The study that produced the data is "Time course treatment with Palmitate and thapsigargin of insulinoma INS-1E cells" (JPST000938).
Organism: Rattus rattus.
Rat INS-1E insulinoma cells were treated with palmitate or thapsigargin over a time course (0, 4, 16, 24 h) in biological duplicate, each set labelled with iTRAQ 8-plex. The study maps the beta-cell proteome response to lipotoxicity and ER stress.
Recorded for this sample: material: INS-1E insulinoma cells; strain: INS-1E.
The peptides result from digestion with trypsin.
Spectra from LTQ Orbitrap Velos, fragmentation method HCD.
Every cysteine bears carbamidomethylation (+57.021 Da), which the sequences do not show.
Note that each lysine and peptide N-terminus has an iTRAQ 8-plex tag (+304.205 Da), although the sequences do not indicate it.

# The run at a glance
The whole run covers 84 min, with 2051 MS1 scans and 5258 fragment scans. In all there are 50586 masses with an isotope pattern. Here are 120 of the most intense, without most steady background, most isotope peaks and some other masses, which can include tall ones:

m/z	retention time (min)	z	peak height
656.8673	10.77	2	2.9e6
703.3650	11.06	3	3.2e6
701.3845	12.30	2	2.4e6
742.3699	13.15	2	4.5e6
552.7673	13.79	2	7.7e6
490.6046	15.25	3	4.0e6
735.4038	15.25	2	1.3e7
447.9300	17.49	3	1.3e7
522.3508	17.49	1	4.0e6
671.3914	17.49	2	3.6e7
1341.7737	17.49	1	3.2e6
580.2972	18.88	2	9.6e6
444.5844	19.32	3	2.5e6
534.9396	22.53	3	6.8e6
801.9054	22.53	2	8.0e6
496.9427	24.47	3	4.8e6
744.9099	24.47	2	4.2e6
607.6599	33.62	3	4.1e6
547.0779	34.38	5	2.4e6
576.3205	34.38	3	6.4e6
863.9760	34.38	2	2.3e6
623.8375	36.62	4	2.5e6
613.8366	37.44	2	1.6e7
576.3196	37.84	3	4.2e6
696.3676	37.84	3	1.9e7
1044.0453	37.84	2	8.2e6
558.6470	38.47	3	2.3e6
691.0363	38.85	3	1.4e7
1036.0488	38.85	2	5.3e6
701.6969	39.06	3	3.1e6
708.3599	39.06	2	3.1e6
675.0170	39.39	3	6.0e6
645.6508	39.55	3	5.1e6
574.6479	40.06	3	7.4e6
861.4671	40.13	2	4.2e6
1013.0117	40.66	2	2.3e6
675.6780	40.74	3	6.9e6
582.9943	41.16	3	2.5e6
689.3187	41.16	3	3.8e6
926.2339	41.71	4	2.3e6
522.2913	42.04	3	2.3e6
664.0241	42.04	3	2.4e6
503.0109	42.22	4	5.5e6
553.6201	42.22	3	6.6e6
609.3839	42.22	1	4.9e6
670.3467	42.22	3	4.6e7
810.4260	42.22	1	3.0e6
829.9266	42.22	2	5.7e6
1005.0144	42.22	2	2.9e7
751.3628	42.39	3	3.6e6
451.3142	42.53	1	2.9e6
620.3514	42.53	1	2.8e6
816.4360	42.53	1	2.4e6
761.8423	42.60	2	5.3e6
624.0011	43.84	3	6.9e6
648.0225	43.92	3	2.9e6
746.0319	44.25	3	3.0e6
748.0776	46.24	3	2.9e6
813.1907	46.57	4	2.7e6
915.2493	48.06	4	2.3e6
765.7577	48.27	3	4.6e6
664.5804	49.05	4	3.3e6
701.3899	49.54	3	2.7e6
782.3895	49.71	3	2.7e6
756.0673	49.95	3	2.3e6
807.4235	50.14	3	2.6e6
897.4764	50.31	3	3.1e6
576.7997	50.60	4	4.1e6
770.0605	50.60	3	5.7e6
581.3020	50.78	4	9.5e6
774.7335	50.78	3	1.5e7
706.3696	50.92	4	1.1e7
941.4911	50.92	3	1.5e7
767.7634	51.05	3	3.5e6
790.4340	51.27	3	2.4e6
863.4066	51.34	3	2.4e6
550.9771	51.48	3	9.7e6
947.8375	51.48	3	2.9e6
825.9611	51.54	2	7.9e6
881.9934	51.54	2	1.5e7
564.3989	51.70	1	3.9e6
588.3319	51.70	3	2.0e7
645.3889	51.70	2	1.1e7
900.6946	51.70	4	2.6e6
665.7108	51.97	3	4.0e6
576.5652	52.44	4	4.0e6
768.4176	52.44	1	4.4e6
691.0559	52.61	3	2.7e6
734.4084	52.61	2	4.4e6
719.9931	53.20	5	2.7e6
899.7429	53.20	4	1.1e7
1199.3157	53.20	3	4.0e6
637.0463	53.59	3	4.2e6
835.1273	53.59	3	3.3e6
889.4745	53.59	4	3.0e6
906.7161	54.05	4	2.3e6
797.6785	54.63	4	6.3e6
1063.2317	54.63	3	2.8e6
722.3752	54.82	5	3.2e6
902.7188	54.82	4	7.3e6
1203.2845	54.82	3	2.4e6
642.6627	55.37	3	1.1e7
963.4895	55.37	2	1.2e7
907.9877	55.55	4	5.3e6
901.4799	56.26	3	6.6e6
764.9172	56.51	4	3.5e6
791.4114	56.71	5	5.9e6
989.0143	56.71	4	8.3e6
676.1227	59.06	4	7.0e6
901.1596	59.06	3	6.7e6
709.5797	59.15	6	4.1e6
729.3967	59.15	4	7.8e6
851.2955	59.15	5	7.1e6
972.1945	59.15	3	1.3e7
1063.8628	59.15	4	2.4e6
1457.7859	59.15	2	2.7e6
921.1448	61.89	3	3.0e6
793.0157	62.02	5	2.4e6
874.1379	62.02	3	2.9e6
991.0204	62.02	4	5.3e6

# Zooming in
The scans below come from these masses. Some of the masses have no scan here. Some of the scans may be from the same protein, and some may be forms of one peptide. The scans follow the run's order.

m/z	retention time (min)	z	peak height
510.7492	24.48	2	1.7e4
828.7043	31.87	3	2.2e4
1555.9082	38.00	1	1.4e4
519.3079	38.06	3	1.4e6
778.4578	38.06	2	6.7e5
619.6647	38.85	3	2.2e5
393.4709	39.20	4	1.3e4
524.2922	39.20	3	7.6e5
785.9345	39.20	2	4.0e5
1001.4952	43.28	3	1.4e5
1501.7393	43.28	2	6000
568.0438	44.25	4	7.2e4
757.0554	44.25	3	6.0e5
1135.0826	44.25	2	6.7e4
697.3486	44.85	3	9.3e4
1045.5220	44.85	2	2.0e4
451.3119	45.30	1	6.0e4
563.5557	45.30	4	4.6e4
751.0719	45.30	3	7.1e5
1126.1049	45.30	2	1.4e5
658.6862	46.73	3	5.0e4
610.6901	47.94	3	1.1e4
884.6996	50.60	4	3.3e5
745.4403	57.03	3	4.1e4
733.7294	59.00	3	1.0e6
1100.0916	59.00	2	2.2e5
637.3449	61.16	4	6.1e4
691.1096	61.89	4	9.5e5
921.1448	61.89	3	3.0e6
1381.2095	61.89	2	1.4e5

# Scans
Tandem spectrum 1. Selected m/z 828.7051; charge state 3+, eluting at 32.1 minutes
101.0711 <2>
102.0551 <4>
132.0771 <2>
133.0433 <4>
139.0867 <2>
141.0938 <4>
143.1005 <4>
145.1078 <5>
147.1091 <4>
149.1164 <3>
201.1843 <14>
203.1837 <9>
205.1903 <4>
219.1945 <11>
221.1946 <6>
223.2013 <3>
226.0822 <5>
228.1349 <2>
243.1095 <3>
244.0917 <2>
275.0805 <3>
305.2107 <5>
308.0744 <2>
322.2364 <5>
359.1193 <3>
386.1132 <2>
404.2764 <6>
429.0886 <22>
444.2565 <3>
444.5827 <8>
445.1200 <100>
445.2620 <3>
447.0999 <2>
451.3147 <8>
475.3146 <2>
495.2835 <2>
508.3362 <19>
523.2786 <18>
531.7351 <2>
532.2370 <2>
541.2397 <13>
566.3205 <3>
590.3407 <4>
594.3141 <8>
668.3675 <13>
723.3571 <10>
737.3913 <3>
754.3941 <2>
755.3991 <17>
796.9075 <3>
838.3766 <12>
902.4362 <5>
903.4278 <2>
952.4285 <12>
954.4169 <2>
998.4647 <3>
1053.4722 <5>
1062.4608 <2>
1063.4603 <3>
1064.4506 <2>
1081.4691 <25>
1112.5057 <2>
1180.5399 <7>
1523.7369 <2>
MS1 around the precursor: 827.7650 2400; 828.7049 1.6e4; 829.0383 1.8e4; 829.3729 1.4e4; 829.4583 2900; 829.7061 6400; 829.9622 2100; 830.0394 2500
Fragment annotation: y1+ at 451.3147, y2+ at 508.3362, y3+ at 668.3675, y4+ at 755.3991, y5+ at 902.4362, y6+ at 1062.4608, y6++ at 531.7351, b1+ at 523.2786, b2+ at 594.3141, b3+ at 723.3571, b4+ at 838.3766, b5+ at 952.4285, b6+ at 1081.4691, b7+ at 1180.5399, y4-H2O+ at 737.3913, y6-CH4SO+ at 998.4647, y7-CH4SO+ at 1112.5057, b6-H2O+ at 1063.4603, b6-NH3+ at 1064.4506, a1+ at 495.2835, a2+ at 566.3205, a6+ at 1053.4722, int. EDN at 359.1193, imm Q at 101.0711, imm E at 102.0551, imm C(cam) at 133.0433, intact tag at 305.2107, y6++ isotope at 532.2370, y5+ isotope at 903.4278
What it could be:
- W(diox)AEDNEVQNCM(ox)SCGK - 90%
Source protein: Early endosome antigen 1 (Eea1, A0A8I6AIN6, Rattus norvegicus)

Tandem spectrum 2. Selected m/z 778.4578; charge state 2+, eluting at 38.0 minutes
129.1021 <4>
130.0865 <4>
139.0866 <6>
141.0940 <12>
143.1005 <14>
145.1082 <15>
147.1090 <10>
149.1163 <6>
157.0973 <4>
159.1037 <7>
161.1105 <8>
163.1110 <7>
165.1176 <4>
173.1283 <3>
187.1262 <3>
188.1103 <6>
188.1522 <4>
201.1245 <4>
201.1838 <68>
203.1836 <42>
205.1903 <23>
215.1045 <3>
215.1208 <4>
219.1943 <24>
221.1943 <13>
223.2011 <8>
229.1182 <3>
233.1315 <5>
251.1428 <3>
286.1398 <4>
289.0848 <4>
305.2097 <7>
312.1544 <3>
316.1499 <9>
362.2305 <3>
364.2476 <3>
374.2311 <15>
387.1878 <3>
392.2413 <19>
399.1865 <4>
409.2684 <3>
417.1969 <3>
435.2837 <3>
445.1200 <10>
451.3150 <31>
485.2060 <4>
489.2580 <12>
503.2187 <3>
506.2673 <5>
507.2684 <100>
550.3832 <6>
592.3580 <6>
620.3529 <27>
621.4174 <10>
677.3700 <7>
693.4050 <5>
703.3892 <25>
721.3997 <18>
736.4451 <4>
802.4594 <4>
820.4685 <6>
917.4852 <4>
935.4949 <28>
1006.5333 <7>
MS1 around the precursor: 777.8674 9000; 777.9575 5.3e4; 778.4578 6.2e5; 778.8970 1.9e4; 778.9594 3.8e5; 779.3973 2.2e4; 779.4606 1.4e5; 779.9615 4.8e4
Fragment annotation: y1+ at 451.3150, y2+ at 550.3832, y3+ at 621.4174, y4+ at 736.4451, b1+ at 392.2413, b2+ at 507.2684, b3+ at 620.3529, b4+ at 721.3997, b5+ at 820.4685, b6+ at 935.4949, b7+ at 1006.5333, b2-H2O+ at 489.2580, b4-H2O+ at 703.3892, b5-H2O+ at 802.4594, b6-H2O+ at 917.4852, a1+ at 364.2476, a3+ at 592.3580, a4+ at 693.4050, int. TV-CO at 173.1283, int. TV at 201.1245, int. VD at 215.1045, int. DL at 229.1182, int. VDA at 286.1398, int. TVD at 316.1499, int. TVDA at 387.1878, intact tag at 305.2097
What it could be:
- SDLTVDAVK - 99%
Source protein: Ribosomal RNA processing 12 (Rrp12, M0R3M8, Rattus norvegicus)

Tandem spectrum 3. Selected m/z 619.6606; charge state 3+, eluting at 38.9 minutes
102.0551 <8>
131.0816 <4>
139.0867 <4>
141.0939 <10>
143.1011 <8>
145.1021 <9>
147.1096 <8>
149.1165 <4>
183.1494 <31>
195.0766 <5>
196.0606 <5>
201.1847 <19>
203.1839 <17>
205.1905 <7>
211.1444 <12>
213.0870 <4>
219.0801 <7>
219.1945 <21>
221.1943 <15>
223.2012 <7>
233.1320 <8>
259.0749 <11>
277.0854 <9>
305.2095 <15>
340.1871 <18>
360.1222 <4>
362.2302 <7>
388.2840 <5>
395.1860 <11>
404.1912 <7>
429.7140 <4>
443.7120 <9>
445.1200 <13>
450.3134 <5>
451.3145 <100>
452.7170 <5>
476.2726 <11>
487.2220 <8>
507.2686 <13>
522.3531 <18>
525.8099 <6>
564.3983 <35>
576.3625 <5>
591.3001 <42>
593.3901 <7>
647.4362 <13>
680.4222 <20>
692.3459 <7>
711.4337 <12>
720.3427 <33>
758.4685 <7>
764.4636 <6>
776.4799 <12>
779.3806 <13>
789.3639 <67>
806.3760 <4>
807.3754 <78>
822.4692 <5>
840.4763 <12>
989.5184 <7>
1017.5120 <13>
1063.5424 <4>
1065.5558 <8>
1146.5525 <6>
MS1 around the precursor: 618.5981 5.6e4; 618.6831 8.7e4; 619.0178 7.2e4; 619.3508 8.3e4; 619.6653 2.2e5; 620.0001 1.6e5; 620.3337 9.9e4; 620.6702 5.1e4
Fragment annotation: y1+ at 451.3145, y2+ at 564.3983, y3+ at 711.4337, y4+ at 840.4763, y6++ at 525.8099, b1+ at 362.2302, b2+ at 476.2726, b3+ at 591.3001, b4+ at 720.3427, b5+ at 807.3754, b7+ at 1017.5120, b8+ at 1146.5525, y3-CH4SO+ at 647.4362, y4-CH4SO+ at 776.4799, y4-H2O+ at 822.4692, b5-H2O+ at 789.3639, a4+ at 692.3459, a5+ at 779.3806, a7+ at 989.5184, int. PI-CO at 183.1494, int. PI at 211.1444, int. EM(ox)-H2O at 259.0749, int. EM(ox) at 277.0854, int. PIE at 340.1871, int. PIEM(ox) at 487.2220, imm E at 102.0551, intact tag at 305.2095
What it could be:
- GNDESPIEM(ox)IK - 90%
Source protein: WD repeat domain 11 (Wdr11, A0A8I6ACB1, Rattus norvegicus)

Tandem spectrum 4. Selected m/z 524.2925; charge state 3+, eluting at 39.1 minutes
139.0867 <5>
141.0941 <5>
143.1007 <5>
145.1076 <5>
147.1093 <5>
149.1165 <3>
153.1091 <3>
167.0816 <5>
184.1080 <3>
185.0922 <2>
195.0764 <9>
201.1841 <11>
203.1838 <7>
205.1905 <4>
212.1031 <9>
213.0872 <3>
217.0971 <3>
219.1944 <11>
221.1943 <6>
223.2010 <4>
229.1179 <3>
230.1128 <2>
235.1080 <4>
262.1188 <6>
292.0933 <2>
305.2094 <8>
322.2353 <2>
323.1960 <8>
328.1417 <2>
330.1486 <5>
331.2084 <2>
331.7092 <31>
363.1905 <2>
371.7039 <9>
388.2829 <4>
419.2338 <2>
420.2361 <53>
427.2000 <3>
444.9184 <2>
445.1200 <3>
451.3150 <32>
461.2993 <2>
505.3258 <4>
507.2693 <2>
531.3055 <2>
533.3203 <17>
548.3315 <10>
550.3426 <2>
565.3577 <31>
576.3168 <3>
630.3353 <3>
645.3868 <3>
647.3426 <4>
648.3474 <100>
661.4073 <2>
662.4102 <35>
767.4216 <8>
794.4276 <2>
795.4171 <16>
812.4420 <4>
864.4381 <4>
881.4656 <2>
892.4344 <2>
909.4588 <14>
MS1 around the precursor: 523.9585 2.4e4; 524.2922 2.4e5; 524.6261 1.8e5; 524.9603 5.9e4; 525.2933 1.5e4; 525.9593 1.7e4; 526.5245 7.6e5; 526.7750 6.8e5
Fragment annotation: y1+ at 451.3150, y2+ at 565.3577, y3+ at 662.4102, y3++ at 331.7092, y7++ at 576.3168, b1+ at 420.2361, b2+ at 533.3203, b3+ at 648.3474, b4+ at 795.4171, b5+ at 909.4588, y2-NH3+ at 548.3315, y3-NH3+ at 645.3868, y3-NH3++ at 323.1960, b3-H2O+ at 630.3353, b5-NH3+ at 892.4344, a2+ at 505.3258, a4+ at 767.4216, a5+ at 881.4656, int. NP-CO at 184.1080, int. NP at 212.1031, int. LD at 229.1179, int. FN at 262.1188, intact tag at 305.2094
What it could be:
- DLDFNPNK - 99%
Source protein: EARP and GARP complex-interacting protein 1 (Eipr1, Q5PPK9, Rattus norvegicus)

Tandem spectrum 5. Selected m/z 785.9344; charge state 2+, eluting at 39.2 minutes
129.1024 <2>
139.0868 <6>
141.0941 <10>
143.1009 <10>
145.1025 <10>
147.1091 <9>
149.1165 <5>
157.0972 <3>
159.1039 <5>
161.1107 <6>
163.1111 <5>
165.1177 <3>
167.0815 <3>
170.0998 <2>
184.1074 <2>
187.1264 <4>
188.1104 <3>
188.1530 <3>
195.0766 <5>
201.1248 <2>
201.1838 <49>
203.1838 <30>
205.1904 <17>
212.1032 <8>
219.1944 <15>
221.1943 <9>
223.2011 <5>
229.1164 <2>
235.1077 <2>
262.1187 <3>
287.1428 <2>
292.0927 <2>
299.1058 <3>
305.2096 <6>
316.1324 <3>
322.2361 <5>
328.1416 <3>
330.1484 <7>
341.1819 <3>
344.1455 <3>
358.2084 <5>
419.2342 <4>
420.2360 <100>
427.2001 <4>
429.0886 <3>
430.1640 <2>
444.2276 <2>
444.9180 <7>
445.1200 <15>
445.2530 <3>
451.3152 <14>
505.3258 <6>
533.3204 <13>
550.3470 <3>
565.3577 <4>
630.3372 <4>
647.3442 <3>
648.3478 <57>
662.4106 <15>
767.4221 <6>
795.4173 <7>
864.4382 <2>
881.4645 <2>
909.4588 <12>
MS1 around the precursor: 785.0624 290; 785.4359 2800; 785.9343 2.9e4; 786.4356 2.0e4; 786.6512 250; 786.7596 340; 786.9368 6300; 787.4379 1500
The same neutral mass as scan 4, in a different charge state and at about the same time. Shared peaks include that scan's b1+, b2+, b3+, b4+, b5+, y1+, y2+ and y3+.
Fragment annotation: y1+ at 451.3152, y2+ at 565.3577, y3+ at 662.4106, b1+ at 420.2360, b2+ at 533.3204, b3+ at 648.3478, b4+ at 795.4173, b5+ at 909.4588, b3-H2O+ at 630.3372, a2+ at 505.3258, a4+ at 767.4221, a5+ at 881.4645, int. NP-CO at 184.1074, int. LD-CO at 201.1248, int. NP at 212.1032, int. LD at 229.1164, int. FN at 262.1187, intact tag at 305.2096
What it could be:
- DLDFNPNK - 99%
Source protein: EARP and GARP complex-interacting protein 1 (Eipr1, Q5PPK9, Rattus norvegicus)

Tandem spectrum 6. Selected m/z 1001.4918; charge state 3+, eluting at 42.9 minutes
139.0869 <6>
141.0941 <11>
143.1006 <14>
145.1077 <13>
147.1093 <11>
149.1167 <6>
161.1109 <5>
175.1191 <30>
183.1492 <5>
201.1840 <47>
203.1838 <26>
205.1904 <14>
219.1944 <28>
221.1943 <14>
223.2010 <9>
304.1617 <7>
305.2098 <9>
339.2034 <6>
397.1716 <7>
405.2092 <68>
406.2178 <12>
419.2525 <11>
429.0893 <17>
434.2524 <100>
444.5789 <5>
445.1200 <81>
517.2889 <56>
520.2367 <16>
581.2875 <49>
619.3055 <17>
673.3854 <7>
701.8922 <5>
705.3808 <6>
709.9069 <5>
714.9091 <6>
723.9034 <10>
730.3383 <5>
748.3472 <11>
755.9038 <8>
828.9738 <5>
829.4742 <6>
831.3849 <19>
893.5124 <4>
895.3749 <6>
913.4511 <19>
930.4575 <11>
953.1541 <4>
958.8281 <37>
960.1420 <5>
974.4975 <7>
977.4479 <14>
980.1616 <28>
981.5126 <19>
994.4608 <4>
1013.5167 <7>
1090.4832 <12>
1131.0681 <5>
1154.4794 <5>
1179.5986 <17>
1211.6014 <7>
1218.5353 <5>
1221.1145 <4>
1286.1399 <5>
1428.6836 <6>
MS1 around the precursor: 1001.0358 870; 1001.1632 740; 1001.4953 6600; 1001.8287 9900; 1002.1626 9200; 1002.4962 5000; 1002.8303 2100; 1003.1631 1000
Fragment annotation: y1+ at 175.1191, y2+ at 304.1617, y3+ at 405.2092, y4+ at 520.2367, y5+ at 619.3055, y6+ at 748.3472, y7+ at 895.3749, y8+ at 994.4608, y9+ at 1154.4794, y14++ at 1013.5167, y18++ at 1211.6014, b1+ at 434.2524, b2+ at 581.2875, b6+ at 977.4479, b7++ at 705.3808, b8++ at 755.9038, y6-H2O+ at 730.3383, y7-CH4SO+ at 831.3849, y8-CH4SO+ at 930.4575, y9-CH4SO+ at 1090.4832, y10-CH4SO+ at 1218.5353, y12-CH4SO+ at 1428.6836, y14-CH4SO++ at 981.5126, y18-CH4SO++ at 1179.5986, b2-CH4SO+ at 517.2889, b6-CH4SO+ at 913.4511, precursor-CH4SO+++ at 980.1616, int. PLQ at 339.2034, int. PPSD at 397.1716, int. PPSDK at 829.4742, intact tag at 305.2098, y3+ isotope at 406.2178
What it could be:
- EM(ox)PPSDKTPLQCVM(ox)EVDTER - 99%
Source protein: ATP binding cassette subfamily F member 2 (Abcf2, A0A096MIV5, Rattus norvegicus)

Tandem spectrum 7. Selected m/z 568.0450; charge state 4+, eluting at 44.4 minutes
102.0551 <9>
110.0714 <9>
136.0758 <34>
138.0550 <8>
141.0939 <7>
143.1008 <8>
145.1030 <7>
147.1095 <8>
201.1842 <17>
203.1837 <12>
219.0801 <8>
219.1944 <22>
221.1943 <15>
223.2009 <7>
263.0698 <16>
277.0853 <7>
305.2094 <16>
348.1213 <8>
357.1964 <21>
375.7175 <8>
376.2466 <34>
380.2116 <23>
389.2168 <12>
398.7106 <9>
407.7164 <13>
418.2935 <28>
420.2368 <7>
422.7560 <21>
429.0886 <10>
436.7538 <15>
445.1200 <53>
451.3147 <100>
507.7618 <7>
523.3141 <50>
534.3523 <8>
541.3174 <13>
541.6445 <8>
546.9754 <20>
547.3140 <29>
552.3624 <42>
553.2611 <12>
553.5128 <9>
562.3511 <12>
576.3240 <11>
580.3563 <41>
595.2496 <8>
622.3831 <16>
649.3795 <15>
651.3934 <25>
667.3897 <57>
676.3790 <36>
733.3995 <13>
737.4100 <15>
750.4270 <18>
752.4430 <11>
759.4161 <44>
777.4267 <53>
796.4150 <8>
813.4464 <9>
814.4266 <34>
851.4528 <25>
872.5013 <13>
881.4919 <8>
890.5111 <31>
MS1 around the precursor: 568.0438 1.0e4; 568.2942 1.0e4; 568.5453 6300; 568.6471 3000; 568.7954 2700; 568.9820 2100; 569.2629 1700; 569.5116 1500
Fragment annotation: y1+ at 451.3147, y2+ at 580.3563, y3+ at 651.3934, y4+ at 752.4430, y5+ at 881.4919, b1+ at 376.2466, b2+ at 523.3141, b3+ at 622.3831, b4+ at 737.4100, b5+ at 851.4528, y2-H2O+ at 562.3511, int. AM(ox)E at 348.1213, imm E at 102.0551, imm Y at 136.0758, intact tag at 305.2094
What it could be:
- AFVDNYGVAM(ox)ETAEK - 99%
Source protein: Breakpoint cluster region protein (Bcr, F1LXF1, Rattus norvegicus)

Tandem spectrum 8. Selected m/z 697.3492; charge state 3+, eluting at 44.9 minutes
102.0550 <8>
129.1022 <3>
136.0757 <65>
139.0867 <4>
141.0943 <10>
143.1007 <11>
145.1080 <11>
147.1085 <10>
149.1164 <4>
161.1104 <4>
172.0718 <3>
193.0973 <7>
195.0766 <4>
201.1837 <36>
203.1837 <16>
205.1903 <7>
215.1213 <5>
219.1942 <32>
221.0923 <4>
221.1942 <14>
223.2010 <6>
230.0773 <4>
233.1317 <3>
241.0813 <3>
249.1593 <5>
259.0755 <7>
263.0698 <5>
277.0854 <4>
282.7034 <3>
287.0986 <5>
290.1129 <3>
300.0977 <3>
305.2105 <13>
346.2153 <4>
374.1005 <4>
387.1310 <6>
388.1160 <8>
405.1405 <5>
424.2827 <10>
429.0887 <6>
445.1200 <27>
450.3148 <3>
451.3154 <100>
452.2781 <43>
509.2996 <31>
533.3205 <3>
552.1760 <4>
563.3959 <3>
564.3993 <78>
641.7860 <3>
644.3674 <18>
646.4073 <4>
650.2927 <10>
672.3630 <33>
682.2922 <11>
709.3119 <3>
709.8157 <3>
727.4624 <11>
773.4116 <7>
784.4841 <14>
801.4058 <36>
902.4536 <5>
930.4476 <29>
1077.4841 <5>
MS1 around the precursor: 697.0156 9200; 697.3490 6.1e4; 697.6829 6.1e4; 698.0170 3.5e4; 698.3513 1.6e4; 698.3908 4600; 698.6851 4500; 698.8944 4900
Fragment annotation: y1+ at 451.3154, y2+ at 564.3993, y2++ at 282.7034, y3+ at 727.4624, y4+ at 784.4841, b1+ at 452.2781, b2+ at 509.2996, b3+ at 672.3630, b4+ at 801.4058, b5+ at 930.4476, b6+ at 1077.4841, a1+ at 424.2827, a3+ at 644.3674, a4+ at 773.4116, a5+ at 902.4536, int. NG at 172.0718, int. GY-CO at 193.0973, int. GY at 221.0923, int. DN at 230.0773, int. EM(ox)-H2O at 259.0755, int. M(ox)D at 263.0698, int. EM(ox) at 277.0854, int. DNG at 287.0986, imm E at 102.0550, imm Y at 136.0757, intact tag at 305.2105
What it could be:
- FGYEEM(ox)DNGYLK - 99%
Source protein: Peroxisomal acyl-coenzyme A oxidase 1 (Acox1, P07872, Rattus norvegicus)

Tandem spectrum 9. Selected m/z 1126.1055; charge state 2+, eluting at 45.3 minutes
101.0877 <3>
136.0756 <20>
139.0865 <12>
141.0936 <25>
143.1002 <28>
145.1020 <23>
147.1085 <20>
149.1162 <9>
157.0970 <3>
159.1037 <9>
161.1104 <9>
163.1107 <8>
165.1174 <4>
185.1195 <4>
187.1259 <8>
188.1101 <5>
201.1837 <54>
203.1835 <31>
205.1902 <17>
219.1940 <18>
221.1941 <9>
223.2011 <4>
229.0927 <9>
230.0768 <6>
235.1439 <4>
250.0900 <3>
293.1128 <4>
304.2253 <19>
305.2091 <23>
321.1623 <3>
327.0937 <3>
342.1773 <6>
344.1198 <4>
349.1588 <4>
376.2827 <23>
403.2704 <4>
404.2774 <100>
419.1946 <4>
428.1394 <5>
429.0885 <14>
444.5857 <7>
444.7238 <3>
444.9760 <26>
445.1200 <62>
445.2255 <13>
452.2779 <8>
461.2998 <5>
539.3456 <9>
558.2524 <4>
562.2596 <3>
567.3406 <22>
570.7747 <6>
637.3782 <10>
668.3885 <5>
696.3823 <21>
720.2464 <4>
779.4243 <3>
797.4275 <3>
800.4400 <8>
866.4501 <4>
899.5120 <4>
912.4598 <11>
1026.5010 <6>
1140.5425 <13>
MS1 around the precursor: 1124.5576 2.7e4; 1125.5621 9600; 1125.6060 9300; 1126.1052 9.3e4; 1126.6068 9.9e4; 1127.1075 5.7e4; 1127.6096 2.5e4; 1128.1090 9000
Fragment annotation: y3+ at 637.3782, y4+ at 800.4400, y5+ at 899.5120, b1+ at 404.2774, b2+ at 567.3406, b3+ at 696.3823, b4+ at 797.4275, b5+ at 912.4598, b6+ at 1026.5010, b7+ at 1140.5425, b4-H2O+ at 779.4243, a1+ at 376.2827, a2+ at 539.3456, a3+ at 668.3885, int. NNI at 342.1773, int. DNN at 344.1198, imm Y at 136.0756, intact tag at 305.2091
What it could be:
- VYETDNNIVVYKGE - 99%
Source protein: 6-pyruvoyl tetrahydrobiopterin synthase (Pts, P27213, Rattus norvegicus)

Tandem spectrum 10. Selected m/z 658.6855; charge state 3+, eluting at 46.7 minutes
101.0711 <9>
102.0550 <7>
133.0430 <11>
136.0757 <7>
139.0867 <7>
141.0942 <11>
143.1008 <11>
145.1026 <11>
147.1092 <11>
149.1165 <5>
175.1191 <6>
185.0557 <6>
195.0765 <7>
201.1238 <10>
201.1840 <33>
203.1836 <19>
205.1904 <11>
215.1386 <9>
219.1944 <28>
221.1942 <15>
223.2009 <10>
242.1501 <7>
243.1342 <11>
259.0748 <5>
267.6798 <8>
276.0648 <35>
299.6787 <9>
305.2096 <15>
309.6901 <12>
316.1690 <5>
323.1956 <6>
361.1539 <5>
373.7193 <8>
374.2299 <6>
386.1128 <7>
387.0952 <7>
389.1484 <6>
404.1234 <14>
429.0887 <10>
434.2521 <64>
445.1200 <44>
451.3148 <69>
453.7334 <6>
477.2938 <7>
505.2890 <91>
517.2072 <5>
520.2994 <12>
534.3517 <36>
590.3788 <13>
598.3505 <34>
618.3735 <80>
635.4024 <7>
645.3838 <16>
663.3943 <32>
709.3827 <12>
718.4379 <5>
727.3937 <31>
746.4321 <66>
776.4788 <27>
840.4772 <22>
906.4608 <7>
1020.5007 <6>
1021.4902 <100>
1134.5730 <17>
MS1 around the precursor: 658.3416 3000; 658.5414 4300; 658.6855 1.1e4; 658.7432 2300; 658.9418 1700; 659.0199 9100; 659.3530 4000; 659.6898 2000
Fragment annotation: y1+ at 451.3148, y2+ at 598.3505, y2++ at 299.6787, y3+ at 727.3937, y4+ at 840.4772, b1+ at 434.2521, b2+ at 505.2890, b3+ at 618.3735, b4+ at 746.4321, b5+ at 906.4608, b6+ at 1021.4902, b7+ at 1134.5730, y2-CH4SO+ at 534.3517, y2-CH4SO++ at 267.6798, y3-CH4SO+ at 663.3943, y3-H2O+ at 709.3827, y4-CH4SO+ at 776.4788, a3+ at 590.3788, a4+ at 718.4379, int. LE-CO at 215.1386, int. LQ at 242.1501, int. LE at 243.1342, int. CD at 276.0648, int. CDI at 389.1484, int. QCD at 404.1234, int. LQCD at 517.2072, imm Q at 101.0711, imm E at 102.0550, imm C(cam) at 133.0430, intact tag at 305.2096
What it could be:
- EALQCDILEM(ox)K - 99%
Source protein: GRIP and coiled-coil domain-containing protein 2 (Gcc2, D3ZZL9, Rattus norvegicus)

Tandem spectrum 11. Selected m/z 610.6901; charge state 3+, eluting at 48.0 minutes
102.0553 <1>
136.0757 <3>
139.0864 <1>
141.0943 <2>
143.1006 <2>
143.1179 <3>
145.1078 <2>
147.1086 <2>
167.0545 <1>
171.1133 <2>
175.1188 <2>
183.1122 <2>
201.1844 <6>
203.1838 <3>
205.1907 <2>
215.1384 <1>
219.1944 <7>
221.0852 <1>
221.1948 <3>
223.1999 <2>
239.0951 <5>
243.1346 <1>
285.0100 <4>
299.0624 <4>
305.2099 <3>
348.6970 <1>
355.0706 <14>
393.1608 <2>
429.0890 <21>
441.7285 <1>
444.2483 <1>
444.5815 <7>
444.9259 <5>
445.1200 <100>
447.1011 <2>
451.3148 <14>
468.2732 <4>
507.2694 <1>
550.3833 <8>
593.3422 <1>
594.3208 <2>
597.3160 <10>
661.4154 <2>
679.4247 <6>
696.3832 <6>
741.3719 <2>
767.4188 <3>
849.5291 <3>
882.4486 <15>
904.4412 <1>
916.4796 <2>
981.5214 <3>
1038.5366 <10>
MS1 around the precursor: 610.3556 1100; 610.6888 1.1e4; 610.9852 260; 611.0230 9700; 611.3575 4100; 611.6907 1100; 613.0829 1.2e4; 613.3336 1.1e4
Fragment annotation: y1+ at 451.3148, y2+ at 550.3833, y3+ at 679.4247, y5+ at 849.5291, b1+ at 468.2732, b2+ at 597.3160, b3+ at 696.3832, b4+ at 767.4188, b5+ at 882.4486, b6+ at 981.5214, b7+ at 1038.5366, y3-H2O+ at 661.4154, imm E at 102.0553, imm Y at 136.0757, intact tag at 305.2099
What it could be:
- YEVADVGIEVK - 90%
Source protein: Zinc finger protein 800 (Zfp800, A0A0G2JY61, Rattus norvegicus)

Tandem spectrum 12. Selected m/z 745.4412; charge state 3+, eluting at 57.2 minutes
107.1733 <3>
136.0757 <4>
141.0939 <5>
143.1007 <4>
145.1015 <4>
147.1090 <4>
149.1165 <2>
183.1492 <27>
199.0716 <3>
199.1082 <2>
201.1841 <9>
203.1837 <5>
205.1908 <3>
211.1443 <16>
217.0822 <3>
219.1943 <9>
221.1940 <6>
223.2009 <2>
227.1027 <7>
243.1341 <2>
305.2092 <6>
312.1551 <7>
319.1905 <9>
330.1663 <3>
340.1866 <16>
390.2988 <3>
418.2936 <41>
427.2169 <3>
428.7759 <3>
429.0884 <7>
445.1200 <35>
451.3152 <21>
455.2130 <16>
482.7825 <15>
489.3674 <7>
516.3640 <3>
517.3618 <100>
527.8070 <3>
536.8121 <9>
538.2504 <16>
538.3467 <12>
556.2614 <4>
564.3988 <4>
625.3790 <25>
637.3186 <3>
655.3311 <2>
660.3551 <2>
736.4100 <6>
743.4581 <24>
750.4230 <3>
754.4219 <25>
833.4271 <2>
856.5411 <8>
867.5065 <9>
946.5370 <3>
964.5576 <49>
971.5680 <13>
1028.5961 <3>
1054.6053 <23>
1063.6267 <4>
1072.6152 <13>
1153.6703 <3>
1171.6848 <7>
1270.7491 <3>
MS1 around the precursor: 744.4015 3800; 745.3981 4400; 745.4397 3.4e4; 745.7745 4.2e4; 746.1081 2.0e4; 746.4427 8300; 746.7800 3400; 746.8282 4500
Fragment annotation: y1+ at 451.3152, y2+ at 538.3467, y3+ at 625.3790, y4+ at 754.4219, y5+ at 867.5065, y6+ at 964.5576, y6++ at 482.7825, y7+ at 1063.6267, b1+ at 418.2936, b2+ at 517.3618, b4+ at 743.4581, b5+ at 856.5411, b6+ at 971.5680, b7+ at 1072.6152, b8+ at 1171.6848, b9+ at 1270.7491, y4-H2O+ at 736.4100, b7-H2O+ at 1054.6053, b8-H2O+ at 1153.6703, a1+ at 390.2988, a2+ at 489.3674, int. PL-CO at 183.1492, int. DT-H2O at 199.0716, int. PE-CO at 199.1082, int. PL at 211.1443, int. DT at 217.0822, int. PE at 227.1027, int. EL at 243.1341, int. LDT-H2O at 312.1551, int. LDT at 330.1663, int. PEL at 340.1866, int. PLES at 427.2169, int. PELD at 455.2130, int. PELDT at 556.2614, int. PELDTV at 655.3311, intact tag at 305.2092
What it could be:
- LVPELDTVVPLESSK - 99%
Source protein: Propionyl-CoA carboxylase beta chain, mitochondrial (Pccb, A6I2G1, Rattus norvegicus)

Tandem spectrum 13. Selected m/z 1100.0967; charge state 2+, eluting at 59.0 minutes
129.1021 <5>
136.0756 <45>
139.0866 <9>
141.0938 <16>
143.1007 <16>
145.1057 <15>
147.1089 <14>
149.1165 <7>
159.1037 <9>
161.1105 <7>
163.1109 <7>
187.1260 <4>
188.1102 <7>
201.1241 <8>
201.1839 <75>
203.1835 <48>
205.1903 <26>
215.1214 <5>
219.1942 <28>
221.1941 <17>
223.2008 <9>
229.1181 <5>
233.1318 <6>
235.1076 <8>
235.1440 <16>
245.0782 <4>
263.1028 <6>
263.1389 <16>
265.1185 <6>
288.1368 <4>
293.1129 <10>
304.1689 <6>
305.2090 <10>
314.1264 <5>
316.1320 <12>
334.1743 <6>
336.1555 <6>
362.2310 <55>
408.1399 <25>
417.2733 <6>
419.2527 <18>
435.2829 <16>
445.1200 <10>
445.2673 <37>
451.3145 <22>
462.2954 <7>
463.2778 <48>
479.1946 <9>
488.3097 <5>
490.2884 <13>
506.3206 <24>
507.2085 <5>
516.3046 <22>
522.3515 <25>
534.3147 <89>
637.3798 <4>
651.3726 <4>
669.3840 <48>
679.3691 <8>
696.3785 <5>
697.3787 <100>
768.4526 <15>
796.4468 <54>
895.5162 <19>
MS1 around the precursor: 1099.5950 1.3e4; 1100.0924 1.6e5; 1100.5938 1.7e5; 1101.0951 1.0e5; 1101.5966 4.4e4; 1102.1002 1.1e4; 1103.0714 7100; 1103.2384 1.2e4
Fragment annotation: y1+ at 451.3145, y2+ at 522.3515, y3+ at 637.3798, b1+ at 362.2310, b2+ at 463.2778, b3+ at 534.3147, b4+ at 697.3787, b5+ at 796.4468, b6+ at 895.5162, b2-H2O+ at 445.2673, b3-H2O+ at 516.3046, b4-H2O+ at 679.3691, a2+ at 435.2829, a3+ at 506.3206, a4+ at 669.3840, a5+ at 768.4526, int. DI-CO at 201.1241, int. DI at 229.1181, int. AY at 235.1076, int. YV-CO at 235.1440, int. ED at 245.0782, int. FD at 263.1028, int. YV at 263.1389, int. YE-CO at 265.1185, int. YE at 293.1129, int. AYV at 334.1743, int. TAY at 336.1555, int. YED at 408.1399, int. VYED at 507.2085, imm Y at 136.0756, intact tag at 305.2090
What it could be:
- GTAYVVYEDIFDAK - 99%
Source protein: Splicing factor 3B, subunit 6 (Sf3b6, M0R835, Rattus norvegicus)

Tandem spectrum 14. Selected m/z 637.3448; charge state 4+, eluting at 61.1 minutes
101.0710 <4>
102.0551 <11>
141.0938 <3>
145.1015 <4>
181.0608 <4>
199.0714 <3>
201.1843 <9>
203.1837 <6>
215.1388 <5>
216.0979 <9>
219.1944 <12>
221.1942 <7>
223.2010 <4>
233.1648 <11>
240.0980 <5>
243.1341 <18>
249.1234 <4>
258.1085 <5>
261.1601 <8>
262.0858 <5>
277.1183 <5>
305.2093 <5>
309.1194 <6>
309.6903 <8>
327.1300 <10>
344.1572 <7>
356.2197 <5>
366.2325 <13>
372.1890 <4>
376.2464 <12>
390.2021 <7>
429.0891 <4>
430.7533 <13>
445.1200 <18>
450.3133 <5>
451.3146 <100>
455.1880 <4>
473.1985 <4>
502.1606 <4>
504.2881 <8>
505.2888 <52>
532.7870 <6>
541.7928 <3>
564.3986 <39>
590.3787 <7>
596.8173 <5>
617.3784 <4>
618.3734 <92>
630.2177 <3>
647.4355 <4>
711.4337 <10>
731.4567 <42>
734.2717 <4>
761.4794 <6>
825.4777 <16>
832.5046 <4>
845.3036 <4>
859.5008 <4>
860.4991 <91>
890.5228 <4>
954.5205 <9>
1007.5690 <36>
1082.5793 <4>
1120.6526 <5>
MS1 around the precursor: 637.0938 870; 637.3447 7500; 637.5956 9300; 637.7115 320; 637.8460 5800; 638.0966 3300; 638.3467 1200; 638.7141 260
Fragment annotation: y1+ at 451.3146, y2+ at 564.3986, y3+ at 711.4337, y3++ at 356.2197, y4+ at 825.4777, y5+ at 954.5205, y6+ at 1082.5793, y6++ at 541.7928, b1+ at 376.2464, b2+ at 505.2888, b3+ at 618.3734, b4+ at 731.4567, b5+ at 860.4991, b6+ at 1007.5690, b7+ at 1120.6526, y3-CH4SO+ at 647.4355, y4-CH4SO+ at 761.4794, y5-CH4SO+ at 890.5228, y6-H2O++ at 532.7870, y7-H2O++ at 596.8173, a3+ at 590.3787, a5+ at 832.5046, int. EL-CO at 215.1388, int. SQ at 216.0979, int. FL-CO at 233.1648, int. QE-H2O at 240.0980, int. EL at 243.1341, int. EF-CO at 249.1234, int. QE at 258.1085, int. FL at 261.1601, int. NM(ox) at 262.0858, int. EF at 277.1183, int. SQQ at 344.1572, int. LEF-H2O at 372.1890, int. LEF at 390.2021, int. ESQQ at 473.1985, imm Q at 101.0710, imm E at 102.0551, intact tag at 305.2093
What it could be:
- AELLEFLESQQENM(ox)IK - 99%
Source protein: DnaJ heat shock protein family (Hsp40) member C13 (Dnajc13, A0A8I6AFJ7, Rattus norvegicus)

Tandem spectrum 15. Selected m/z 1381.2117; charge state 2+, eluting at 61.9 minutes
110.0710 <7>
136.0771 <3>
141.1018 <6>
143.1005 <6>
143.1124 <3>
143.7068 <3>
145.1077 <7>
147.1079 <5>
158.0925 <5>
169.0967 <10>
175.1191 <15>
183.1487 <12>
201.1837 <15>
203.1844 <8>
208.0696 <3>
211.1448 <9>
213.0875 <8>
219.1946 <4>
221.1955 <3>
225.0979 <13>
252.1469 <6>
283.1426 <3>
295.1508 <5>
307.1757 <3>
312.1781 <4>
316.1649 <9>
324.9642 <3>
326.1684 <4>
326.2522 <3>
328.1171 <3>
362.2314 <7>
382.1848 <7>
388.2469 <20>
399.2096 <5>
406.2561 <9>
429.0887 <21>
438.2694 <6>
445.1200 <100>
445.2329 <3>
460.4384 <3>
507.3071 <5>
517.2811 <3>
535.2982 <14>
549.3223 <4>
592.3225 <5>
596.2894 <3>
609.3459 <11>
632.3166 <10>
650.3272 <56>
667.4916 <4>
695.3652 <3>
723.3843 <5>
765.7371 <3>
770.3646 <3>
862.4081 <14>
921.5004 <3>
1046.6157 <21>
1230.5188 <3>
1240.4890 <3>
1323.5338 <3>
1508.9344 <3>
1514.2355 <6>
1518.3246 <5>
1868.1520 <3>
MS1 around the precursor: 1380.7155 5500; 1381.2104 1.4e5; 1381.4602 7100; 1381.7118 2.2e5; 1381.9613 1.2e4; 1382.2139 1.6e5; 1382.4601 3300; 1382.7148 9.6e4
Fragment annotation: y1+ at 175.1191, y2+ at 312.1781, y3+ at 399.2096, y5+ at 609.3459, y6+ at 723.3843, y9+ at 1046.6157, b1+ at 406.2561, b2+ at 535.2982, b3+ at 650.3272, b5+ at 862.4081, y1-NH3+ at 158.0925, y2-NH3+ at 295.1508, y3-NH3+ at 382.1848, y5-NH3+ at 592.3225, b3-H2O+ at 632.3166, a2+ at 507.3071, int. PAF at 316.1649, int. PDL at 326.1684, int. DPD at 328.1171, int. PLIN at 438.2694, imm H at 110.0710, imm Y at 136.0771
What it could be:
- TEDPDLPAFYFDPLINPISHR - 99%
Source protein: Pre-mRNA-processing-splicing factor 8 (Prpf8, G3V6H2, Rattus norvegicus)

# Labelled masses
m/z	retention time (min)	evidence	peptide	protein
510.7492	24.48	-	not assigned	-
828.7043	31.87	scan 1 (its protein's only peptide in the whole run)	W(diox)AEDNEVQNCM(ox)SCGK	Eea1 (rests on one peptide)
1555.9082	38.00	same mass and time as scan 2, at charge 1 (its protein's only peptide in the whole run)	SDLTVDAVK	Rrp12 (rests on one peptide)
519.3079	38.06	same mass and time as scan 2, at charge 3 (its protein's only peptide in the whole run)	SDLTVDAVK	Rrp12 (rests on one peptide)
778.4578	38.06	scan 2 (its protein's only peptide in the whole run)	SDLTVDAVK	Rrp12 (rests on one peptide)
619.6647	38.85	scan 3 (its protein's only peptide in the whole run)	GNDESPIEM(ox)IK	Wdr11 (rests on one peptide)
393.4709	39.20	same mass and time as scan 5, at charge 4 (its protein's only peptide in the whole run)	DLDFNPNK	Eipr1 (rests on one peptide)
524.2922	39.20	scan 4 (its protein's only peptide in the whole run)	DLDFNPNK	Eipr1 (rests on one peptide)
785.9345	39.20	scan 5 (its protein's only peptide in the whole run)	DLDFNPNK	Eipr1 (rests on one peptide)
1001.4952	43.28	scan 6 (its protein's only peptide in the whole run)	EM(ox)PPSDKTPLQCVM(ox)EVDTER	Abcf2 (rests on one peptide)
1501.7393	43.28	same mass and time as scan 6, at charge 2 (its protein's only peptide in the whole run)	EM(ox)PPSDKTPLQCVM(ox)EVDTER	Abcf2 (rests on one peptide)
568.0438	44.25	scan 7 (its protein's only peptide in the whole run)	AFVDNYGVAM(ox)ETAEK	Bcr (rests on one peptide)
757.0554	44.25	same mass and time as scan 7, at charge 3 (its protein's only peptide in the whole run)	AFVDNYGVAM(ox)ETAEK	Bcr (rests on one peptide)
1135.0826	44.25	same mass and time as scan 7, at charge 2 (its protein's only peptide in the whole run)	AFVDNYGVAM(ox)ETAEK	Bcr (rests on one peptide)
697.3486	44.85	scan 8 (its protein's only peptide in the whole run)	FGYEEM(ox)DNGYLK	Acox1 (rests on one peptide)
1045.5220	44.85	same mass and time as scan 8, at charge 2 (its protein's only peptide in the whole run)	FGYEEM(ox)DNGYLK	Acox1 (rests on one peptide)
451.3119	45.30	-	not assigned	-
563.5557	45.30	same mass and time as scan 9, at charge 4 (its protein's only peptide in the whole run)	VYETDNNIVVYKGE	Pts (rests on one peptide)
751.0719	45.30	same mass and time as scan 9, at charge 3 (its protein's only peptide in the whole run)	VYETDNNIVVYKGE	Pts (rests on one peptide)
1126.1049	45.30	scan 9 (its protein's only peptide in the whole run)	VYETDNNIVVYKGE	Pts (rests on one peptide)
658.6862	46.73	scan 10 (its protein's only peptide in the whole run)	EALQCDILEM(ox)K	Gcc2 (rests on one peptide)
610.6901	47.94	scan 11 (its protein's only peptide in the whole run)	YEVADVGIEVK	Zfp800 (rests on one peptide)
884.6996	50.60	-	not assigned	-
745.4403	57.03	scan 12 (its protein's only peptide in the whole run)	LVPELDTVVPLESSK	Pccb (rests on one peptide)
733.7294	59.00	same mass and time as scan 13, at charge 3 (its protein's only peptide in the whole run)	GTAYVVYEDIFDAK	Sf3b6 (rests on one peptide)
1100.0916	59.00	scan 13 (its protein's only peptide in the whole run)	GTAYVVYEDIFDAK	Sf3b6 (rests on one peptide)
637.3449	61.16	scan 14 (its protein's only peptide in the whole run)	AELLEFLESQQENM(ox)IK	Dnajc13 (rests on one peptide)
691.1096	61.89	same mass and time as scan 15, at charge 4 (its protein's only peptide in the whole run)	TEDPDLPAFYFDPLINPISHR	Prpf8 (rests on one peptide)
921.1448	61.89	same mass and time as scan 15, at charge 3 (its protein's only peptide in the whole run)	TEDPDLPAFYFDPLINPISHR	Prpf8 (rests on one peptide)
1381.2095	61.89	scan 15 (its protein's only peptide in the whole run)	TEDPDLPAFYFDPLINPISHR	Prpf8 (rests on one peptide)